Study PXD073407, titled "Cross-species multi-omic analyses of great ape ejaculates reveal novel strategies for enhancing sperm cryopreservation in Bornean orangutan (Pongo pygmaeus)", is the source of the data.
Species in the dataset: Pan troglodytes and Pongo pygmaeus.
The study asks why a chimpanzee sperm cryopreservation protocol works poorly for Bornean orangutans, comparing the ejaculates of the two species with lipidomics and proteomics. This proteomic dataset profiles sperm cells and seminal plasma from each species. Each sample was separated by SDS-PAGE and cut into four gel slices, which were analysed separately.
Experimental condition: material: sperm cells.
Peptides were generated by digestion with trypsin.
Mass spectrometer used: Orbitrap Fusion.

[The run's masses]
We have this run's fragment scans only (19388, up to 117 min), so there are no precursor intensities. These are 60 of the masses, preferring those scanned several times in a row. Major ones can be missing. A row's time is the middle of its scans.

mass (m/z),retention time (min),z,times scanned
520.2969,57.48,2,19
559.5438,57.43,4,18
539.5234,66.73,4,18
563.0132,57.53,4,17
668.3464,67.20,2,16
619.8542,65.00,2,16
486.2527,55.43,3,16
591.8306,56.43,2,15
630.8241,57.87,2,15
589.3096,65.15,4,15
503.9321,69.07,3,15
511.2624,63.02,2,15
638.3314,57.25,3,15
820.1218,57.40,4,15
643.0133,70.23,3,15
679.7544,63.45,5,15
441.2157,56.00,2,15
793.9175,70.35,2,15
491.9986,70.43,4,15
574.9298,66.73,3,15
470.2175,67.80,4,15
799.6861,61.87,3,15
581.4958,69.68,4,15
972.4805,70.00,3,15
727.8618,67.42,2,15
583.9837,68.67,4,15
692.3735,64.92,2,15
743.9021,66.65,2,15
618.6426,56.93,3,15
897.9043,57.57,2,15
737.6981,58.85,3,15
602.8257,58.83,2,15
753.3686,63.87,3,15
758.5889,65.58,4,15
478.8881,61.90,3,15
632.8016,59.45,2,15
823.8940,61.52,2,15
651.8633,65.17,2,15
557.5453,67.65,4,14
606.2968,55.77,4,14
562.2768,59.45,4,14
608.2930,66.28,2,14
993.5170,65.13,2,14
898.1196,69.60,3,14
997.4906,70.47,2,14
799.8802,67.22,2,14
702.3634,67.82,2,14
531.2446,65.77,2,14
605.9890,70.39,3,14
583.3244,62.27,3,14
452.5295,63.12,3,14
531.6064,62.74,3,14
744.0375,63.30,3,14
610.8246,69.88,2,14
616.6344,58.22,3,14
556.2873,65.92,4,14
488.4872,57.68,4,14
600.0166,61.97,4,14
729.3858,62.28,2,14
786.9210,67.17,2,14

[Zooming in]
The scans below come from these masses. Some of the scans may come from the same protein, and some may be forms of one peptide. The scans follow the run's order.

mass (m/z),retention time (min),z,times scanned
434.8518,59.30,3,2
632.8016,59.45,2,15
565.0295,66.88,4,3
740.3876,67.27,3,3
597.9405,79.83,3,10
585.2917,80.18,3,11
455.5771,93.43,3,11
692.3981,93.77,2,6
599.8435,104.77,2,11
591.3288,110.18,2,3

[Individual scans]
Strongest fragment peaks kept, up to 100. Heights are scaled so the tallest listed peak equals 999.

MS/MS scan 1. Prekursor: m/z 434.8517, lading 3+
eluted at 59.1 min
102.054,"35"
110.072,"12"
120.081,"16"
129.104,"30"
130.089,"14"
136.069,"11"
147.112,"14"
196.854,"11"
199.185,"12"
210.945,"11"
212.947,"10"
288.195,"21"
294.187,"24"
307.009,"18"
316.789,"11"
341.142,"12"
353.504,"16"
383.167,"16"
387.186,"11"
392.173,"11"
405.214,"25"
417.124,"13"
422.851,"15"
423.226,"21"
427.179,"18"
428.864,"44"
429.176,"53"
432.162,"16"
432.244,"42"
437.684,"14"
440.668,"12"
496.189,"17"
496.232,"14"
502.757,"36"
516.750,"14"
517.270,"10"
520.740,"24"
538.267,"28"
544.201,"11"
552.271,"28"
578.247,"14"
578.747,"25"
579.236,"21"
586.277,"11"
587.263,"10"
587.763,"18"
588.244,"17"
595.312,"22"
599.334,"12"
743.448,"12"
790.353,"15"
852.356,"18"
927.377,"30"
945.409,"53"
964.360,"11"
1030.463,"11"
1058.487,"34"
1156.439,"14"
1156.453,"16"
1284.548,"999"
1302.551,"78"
Likeliest peptide: EDIANLADEFK and a calcium ion in place of two protons (+37.947 Da), position not fixed by the fragments [probable, 90%]
Fragment annotation:
a1	102.054
imm. F	120.081
y1-H2O	129.104
y1-NH3	130.089
y1	147.112
y2	294.187
y9³⁺	353.504
y3-H2O	405.214
y3	423.226
precursor-NH3³⁺	429.176
y7²⁺	437.684
y9-H2O²⁺	520.740
y10-H2O²⁺	578.247
y10-NH3²⁺	578.747
y10²⁺	587.263
y8-H2O	927.377
y8	945.409
y9	1058.487
b10	1156.453
precursor	1302.551

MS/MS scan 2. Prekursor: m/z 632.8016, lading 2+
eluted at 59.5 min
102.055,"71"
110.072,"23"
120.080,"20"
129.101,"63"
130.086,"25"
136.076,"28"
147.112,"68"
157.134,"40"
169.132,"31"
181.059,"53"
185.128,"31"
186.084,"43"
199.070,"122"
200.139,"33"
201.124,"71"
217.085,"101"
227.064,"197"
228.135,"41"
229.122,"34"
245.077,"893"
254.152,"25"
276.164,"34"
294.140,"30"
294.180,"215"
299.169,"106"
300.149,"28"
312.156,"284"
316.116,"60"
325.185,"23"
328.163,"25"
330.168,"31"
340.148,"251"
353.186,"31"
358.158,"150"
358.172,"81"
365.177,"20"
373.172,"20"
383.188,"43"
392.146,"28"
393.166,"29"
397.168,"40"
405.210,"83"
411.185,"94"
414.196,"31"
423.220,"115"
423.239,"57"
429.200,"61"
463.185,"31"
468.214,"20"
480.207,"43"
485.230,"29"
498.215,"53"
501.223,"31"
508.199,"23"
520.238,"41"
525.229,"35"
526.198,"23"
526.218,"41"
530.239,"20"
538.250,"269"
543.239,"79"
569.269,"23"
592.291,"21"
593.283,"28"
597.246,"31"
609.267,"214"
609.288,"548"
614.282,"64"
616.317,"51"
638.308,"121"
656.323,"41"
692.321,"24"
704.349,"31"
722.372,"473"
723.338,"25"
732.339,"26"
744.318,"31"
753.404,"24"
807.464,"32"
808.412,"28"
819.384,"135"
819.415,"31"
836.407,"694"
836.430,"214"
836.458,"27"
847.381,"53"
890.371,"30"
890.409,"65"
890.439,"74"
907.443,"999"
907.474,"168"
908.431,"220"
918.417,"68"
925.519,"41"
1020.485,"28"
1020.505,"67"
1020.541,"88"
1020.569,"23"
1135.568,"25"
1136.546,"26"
Compared with scan 1, this peptide measures about 37.94 Da lighter. The peaks in common include scan 1's y1, y2 and y3. Moved by the same mass: that scan's y9 to 1020.541.
Likeliest peptide: EDIANLADEFK [secure, 99%]
Fragment annotation:
a1	102.055
imm. F	120.080
y1-H2O	129.101
y1-NH3	130.086
y1	147.112
internal-IA-CO	157.134
internal-IA	185.128
internal-NL-CO	200.139
a2	217.085
b2-H2O	227.064
internal-NL	228.135
b2	245.077
y2	294.180
internal-IAN	299.169
a3	330.168
b3-H2O	340.148
b3	358.158
internal-DEF	392.146
y3-H2O	405.210
b4-H2O	411.185
internal-DIAN	414.196
y3	423.220
b4	429.200
y4-H2O	520.238
b5-H2O	525.229
b5-NH3	526.218
y4	538.250
b5	543.239
y5	609.288
b6-H2O	638.308
b6	656.323
y6-H2O	704.349
y6	722.372
y7-NH3	819.384
y7	836.407
y8-NH3	890.439
y8	907.443
y9	1020.541
y10	1135.568

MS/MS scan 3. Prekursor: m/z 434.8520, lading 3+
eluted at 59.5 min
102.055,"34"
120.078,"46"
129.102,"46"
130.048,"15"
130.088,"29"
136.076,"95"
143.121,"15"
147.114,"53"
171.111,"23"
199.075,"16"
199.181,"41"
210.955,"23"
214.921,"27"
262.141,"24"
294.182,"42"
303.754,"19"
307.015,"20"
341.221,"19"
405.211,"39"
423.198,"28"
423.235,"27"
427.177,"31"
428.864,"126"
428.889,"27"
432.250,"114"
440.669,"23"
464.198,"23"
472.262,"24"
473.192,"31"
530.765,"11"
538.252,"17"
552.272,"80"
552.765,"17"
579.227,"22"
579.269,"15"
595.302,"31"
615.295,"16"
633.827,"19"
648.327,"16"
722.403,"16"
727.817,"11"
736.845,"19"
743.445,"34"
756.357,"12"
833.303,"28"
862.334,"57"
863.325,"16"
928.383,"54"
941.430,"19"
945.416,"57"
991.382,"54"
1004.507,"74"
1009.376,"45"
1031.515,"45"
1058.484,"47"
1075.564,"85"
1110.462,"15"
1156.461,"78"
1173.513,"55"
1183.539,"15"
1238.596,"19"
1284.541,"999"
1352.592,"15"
The same precursor as scan 1 and at about the same time. The peaks in common include scan 1's b10, y1, y2, y8 and y9.
Likeliest peptide: EDIANLADEFK with a calcium ion in place of two protons (+37.947 Da) (unlocalised) [probable, 90%]
Fragment annotation:
a1	102.055
y1-H2O	129.102
y1-NH3	130.088
y1	147.114
y2	294.182
y3-H2O	405.211
y8-H2O²⁺	464.198
b8-H2O	862.334
b8-NH3	863.325
y8-NH3	928.383
y8	945.416
b9-H2O	991.382
b9	1009.376
y9	1058.484
b10	1156.461
y10	1173.513

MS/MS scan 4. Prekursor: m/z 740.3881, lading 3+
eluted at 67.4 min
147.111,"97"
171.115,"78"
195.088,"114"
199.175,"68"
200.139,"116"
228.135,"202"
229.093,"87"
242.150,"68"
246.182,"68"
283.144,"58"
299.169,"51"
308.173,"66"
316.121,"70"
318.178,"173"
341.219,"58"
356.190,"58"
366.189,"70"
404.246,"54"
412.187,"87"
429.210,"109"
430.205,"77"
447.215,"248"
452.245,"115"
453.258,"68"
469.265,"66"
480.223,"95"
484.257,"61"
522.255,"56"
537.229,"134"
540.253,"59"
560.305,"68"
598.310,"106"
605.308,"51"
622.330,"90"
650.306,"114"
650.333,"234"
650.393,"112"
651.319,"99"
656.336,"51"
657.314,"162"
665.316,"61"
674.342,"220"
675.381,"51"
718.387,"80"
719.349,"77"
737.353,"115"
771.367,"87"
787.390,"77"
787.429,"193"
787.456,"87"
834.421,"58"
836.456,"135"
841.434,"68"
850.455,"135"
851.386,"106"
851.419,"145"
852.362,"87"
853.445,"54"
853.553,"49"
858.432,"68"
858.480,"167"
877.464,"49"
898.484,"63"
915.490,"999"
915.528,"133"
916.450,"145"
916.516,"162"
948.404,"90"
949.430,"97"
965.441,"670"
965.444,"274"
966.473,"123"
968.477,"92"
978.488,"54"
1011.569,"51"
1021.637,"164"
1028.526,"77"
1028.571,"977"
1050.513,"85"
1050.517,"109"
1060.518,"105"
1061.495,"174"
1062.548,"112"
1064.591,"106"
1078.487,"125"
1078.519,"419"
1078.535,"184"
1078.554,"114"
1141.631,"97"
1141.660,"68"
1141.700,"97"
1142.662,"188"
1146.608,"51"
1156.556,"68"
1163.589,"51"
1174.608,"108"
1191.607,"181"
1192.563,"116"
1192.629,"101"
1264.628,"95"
Likeliest peptide: GHLDNISNNLLIGAINIENGK [secure, 99%]
Fragment annotation:
y1	147.111
internal-IG	171.115
b2	195.088
internal-NI-CO	200.139
internal-NI	228.135
internal-NN	229.093
internal-IGA	242.150
internal-AIN	299.169
b3	308.173
y3	318.178
internal-NLL	341.219
y4-H2O	429.210
y4	447.215
internal-HLDN	480.223
y5	560.305
a6	622.330
b6	650.333
y6-H2O	656.336
y6-NH3	657.314
y6	674.342
b7-H2O	719.349
b7	737.353
y7	787.429
y8-NH3	841.434
b8	851.386
y8	858.480
y9	915.490
b9-NH3	948.404
b9	965.444
b20-NH3²⁺	1028.526
y10	1028.571
b10-H2O	1060.518
b10-NH3	1061.495
b10	1078.535
y11	1141.660
b11-NH3	1174.608
b11	1191.607

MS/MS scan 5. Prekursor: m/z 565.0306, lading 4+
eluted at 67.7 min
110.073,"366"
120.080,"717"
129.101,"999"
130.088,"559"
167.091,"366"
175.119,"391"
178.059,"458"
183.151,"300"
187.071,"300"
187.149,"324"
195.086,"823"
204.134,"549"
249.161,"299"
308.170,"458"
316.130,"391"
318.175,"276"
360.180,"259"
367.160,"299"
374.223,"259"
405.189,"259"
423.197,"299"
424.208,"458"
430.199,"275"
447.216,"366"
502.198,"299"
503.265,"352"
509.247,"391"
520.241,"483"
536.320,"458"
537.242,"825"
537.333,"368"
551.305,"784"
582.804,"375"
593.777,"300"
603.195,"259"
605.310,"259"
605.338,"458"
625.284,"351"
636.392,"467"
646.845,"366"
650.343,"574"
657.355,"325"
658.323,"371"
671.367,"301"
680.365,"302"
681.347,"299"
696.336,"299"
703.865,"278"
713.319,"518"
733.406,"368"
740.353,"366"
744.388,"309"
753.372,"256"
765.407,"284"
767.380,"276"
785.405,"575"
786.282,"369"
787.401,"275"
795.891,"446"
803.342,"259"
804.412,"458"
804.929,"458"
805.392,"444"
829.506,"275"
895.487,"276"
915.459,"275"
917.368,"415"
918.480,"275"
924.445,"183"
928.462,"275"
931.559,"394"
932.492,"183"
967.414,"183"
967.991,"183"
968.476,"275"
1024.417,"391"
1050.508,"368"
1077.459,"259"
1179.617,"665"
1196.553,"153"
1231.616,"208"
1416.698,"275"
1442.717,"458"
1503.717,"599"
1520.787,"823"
Compared with scan 4, the neutral mass is about 37.95 Da heavier. The peaks in common include scan 4's b2, b3 and y3. Shifted by that mass: scan 4's y11 to 1179.617.
Likeliest peptide: GHLDNISNNLLIGAINIENGK and a calcium ion in place of two protons (+37.947 Da), position not fixed by the fragments [probable, 90%]
Fragment annotation:
imm. H	110.073
y1-H2O	129.101
y1-NH3	130.088
a2	167.091
b2	195.086
y2	204.134
b3	308.170
y3	318.175
b7-H2O²⁺	360.180
b4-H2O	405.189
b4	423.197
a5	509.247
b5	537.242
y12²⁺	646.845
y13²⁺	703.865
y15-NH3²⁺	795.891
y15²⁺	804.412
y11	1179.617
y14	1520.787

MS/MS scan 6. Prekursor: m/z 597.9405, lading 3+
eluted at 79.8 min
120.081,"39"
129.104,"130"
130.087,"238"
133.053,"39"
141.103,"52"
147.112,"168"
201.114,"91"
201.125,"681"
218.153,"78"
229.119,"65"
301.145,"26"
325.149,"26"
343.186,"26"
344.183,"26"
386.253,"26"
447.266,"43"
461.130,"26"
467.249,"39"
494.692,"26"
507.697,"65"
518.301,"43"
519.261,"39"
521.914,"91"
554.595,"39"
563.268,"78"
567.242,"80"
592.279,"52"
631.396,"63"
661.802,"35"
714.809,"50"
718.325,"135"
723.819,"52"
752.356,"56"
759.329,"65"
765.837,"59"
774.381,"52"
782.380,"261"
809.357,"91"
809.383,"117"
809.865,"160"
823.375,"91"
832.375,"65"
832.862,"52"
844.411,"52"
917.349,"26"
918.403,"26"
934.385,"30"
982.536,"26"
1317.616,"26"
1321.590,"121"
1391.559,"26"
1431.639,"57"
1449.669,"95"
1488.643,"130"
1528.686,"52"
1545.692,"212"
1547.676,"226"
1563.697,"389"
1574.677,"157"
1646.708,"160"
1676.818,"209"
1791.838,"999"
Likeliest peptide: DINQEVYNFLATAGAK with a calcium ion in place of two protons (+37.947 Da) (unlocalised) [uncertain, 40%]
Fragment annotation:
imm. F	120.081
y1-NH3	130.087
y1	147.112
a2	201.125
y2	218.153
b2	229.119
b3-H2O	325.149
y6	518.301
precursor-NH3³⁺	592.279
y12	1321.590
y13-H2O	1431.639
y13	1449.669
y14-H2O	1545.692
y14	1563.697
b14	1574.677
y15	1676.818

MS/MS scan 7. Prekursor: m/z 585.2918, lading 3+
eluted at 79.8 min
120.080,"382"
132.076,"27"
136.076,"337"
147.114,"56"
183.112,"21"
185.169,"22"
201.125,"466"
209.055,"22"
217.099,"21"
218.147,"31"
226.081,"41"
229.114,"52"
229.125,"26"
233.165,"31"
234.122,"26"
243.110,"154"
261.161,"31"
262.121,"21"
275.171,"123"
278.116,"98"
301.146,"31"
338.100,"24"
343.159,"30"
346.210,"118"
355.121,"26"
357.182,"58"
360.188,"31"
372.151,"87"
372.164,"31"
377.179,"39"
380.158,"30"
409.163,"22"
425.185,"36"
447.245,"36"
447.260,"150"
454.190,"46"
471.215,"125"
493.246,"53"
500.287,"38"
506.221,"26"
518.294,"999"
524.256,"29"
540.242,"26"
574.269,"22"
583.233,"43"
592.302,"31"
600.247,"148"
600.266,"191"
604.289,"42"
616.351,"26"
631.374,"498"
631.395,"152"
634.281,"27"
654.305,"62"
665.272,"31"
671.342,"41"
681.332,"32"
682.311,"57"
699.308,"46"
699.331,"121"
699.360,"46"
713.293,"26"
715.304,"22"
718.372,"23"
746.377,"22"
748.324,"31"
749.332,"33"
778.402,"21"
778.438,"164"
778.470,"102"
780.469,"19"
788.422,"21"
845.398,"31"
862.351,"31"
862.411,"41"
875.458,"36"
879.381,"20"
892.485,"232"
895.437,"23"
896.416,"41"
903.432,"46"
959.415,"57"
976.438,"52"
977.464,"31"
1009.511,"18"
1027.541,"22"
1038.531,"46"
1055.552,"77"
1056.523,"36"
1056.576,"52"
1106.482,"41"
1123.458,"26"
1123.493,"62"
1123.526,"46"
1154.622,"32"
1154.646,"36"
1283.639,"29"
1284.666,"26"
Likeliest peptide: DINQEVYNFLATAGAK [secure, 99%]
Fragment annotation:
imm. F	120.080
imm. Y	136.076
y1	147.114
a2	201.125
y2	218.147
b2	229.114
internal-FL-CO	233.165
internal-NQ	243.110
internal-FL	261.161
y3	275.171
internal-YN	278.116
b3	343.159
y4	346.210
internal-NQE	372.151
internal-VYN	377.179
internal-YNF	425.185
y5	447.260
b4-NH3	454.190
b4	471.215
y6-H2O	500.287
internal-EVYN	506.221
y6	518.294
b5-NH3	583.233
b5	600.266
y7	631.374
b6-H2O	681.332
b6-NH3	682.311
b6	699.331
y8	778.438
y9-NH3	875.458
y9	892.485
b8-NH3	959.415
b8	976.438
y10-NH3	1038.531
y10	1055.552
b9-NH3	1106.482
b9	1123.493
y11	1154.622
y12	1283.639

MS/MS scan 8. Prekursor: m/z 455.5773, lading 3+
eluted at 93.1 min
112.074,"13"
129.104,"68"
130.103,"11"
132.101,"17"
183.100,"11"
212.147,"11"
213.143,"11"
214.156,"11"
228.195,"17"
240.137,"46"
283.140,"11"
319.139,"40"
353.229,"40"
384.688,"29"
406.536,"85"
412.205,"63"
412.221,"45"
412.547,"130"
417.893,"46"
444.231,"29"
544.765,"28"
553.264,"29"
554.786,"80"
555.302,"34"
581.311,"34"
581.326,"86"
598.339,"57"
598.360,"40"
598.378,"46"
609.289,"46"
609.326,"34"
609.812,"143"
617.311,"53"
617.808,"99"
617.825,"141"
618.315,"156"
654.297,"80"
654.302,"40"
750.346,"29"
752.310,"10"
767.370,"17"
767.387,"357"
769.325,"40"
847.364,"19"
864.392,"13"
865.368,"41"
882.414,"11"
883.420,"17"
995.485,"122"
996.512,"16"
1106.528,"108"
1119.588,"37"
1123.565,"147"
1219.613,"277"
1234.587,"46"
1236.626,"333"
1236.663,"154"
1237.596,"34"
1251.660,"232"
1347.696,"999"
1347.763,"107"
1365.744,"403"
Likeliest peptide: no peptide assigned

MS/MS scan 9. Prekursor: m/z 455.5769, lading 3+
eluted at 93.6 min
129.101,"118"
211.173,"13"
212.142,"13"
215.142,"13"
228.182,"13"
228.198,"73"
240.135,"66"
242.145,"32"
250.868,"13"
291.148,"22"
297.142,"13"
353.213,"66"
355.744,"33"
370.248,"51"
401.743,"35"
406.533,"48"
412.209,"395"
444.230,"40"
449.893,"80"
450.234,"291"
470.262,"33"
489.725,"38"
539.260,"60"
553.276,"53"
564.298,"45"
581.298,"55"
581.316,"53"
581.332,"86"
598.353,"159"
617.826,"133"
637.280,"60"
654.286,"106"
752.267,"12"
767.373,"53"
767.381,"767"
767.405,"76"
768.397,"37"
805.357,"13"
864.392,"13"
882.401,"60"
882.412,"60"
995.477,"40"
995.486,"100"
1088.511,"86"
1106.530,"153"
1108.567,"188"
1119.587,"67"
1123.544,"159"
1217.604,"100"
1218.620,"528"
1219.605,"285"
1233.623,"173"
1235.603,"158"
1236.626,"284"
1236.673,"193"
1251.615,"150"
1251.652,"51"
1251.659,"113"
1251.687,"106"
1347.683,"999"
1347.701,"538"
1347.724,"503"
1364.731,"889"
Likeliest peptide: none found

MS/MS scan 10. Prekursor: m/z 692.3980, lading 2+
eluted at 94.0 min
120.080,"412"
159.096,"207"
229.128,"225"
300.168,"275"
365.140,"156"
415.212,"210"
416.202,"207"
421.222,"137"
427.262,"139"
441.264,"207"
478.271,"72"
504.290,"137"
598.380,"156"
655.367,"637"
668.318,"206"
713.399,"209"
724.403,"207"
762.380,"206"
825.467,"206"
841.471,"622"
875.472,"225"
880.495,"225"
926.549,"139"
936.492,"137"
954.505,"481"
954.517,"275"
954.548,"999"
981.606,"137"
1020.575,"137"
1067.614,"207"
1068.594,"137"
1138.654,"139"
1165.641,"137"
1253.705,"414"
Likeliest peptide: [Carbamidomethyl]-KQLLDWLLANL [uncertain, 60%]
Fragment annotation:
b6²⁺	421.222
b3	427.262
b5	655.367
b6	841.471
b7	954.548
b8	1067.614
b9	1138.654

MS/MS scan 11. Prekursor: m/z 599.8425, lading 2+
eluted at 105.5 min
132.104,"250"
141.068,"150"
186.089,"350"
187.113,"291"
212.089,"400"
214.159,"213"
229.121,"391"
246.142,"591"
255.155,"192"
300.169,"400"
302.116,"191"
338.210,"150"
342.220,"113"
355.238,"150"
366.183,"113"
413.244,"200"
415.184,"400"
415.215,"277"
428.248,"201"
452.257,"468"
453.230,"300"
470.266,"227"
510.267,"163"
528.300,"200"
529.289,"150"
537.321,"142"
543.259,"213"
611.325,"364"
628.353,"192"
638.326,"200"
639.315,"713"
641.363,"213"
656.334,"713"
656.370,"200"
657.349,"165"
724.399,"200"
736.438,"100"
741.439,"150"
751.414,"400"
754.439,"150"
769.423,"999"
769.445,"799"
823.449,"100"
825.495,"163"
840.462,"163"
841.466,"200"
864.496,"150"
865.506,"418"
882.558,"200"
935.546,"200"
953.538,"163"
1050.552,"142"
Likeliest peptide: QLLDWLLANL [secure, 99%]
Fragment annotation:
y1	132.104
a2	214.159
y2-NH3	229.121
y2	246.142
internal-WL	300.169
b3-NH3	338.210
b3	355.238
y4-NH3	413.244
b4-H2O	452.257
b4-NH3	453.230
b4	470.266
b5-H2O	638.326
b5-NH3	639.315
b5	656.334
b6-H2O	751.414
b6	769.423
b7-H2O	864.496
b8-H2O	935.546
b8	953.538
b9-NH3	1050.552

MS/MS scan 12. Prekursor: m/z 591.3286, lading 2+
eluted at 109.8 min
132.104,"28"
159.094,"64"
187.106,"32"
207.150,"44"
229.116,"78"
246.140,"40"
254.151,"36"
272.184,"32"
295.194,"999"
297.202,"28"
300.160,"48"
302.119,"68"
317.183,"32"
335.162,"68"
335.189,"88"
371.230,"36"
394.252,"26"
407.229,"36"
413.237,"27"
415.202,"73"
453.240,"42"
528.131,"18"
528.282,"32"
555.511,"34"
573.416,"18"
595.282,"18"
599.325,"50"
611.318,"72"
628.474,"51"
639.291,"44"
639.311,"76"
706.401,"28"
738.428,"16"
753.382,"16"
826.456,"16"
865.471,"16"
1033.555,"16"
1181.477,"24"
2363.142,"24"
Compared with scan 11, this peptide measures about 17.03 Da lighter. Recurring here: scan 11's y1 and y2. Moved by the same mass: that scan's b4 to 453.240, b5 to 639.311.
Likeliest peptide: [Gln->pyro-Glu]-QLLDWLLANL [secure, 99%]
Fragment annotation:
y1	132.104
imm. W	159.094
y2-NH3	229.116
y2	246.140
y3-NH3	300.160
y3	317.183
y4-NH3	413.237
b4	453.240
a5	611.318
b5	639.311
y7-H2O	826.456
b7	865.471
b9-NH3	1033.555

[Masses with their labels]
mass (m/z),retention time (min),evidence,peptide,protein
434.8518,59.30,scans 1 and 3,"EDIANLADEFK plus a calcium ion in place of two protons (+37.947 Da), site not determined","Aconitate hydratase, mitochondrial (A0A2J8LN43)"
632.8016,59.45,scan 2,EDIANLADEFK,"Aconitate hydratase, mitochondrial (A0A2J8LN43)"
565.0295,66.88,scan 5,"GHLDNISNNLLIGAINIENGK and a calcium ion in place of two protons (+37.947 Da), position not fixed by the fragments","Aconitate hydratase, mitochondrial (A0A2J8LN43)"
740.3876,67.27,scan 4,GHLDNISNNLLIGAINIENGK,"Aconitate hydratase, mitochondrial (A0A2J8LN43)"
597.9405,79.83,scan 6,DINQEVYNFLATAGAK with a calcium ion in place of two protons (+37.947 Da) (unlocalised) (only a guess),"Aconitate hydratase, mitochondrial (A0A2J8LN43), if the peptide is right"
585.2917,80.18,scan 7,DINQEVYNFLATAGAK,"Aconitate hydratase, mitochondrial (A0A2J8LN43)"
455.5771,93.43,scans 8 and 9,no label,-
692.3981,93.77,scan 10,[Carbamidomethyl]-KQLLDWLLANL (uncertain),"AKAP4 isoform 1 (A0A2J8JH75), if the peptide is right"
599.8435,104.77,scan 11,QLLDWLLANL,AKAP4 isoform 1 (A0A2J8JH75)
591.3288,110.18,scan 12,[Gln->pyro-Glu]-QLLDWLLANL,AKAP4 isoform 1 (A0A2J8JH75)

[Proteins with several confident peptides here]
- Scans 1, 2, 3, 4, 5 and 7: 3 peptides of Aconitate hydratase, mitochondrial (CK820_G0027527, A0A2J8LN43). These scans cover residues 145-160, 338-348 and 633-653 of its 805 residues. Scan 6 may belong here too.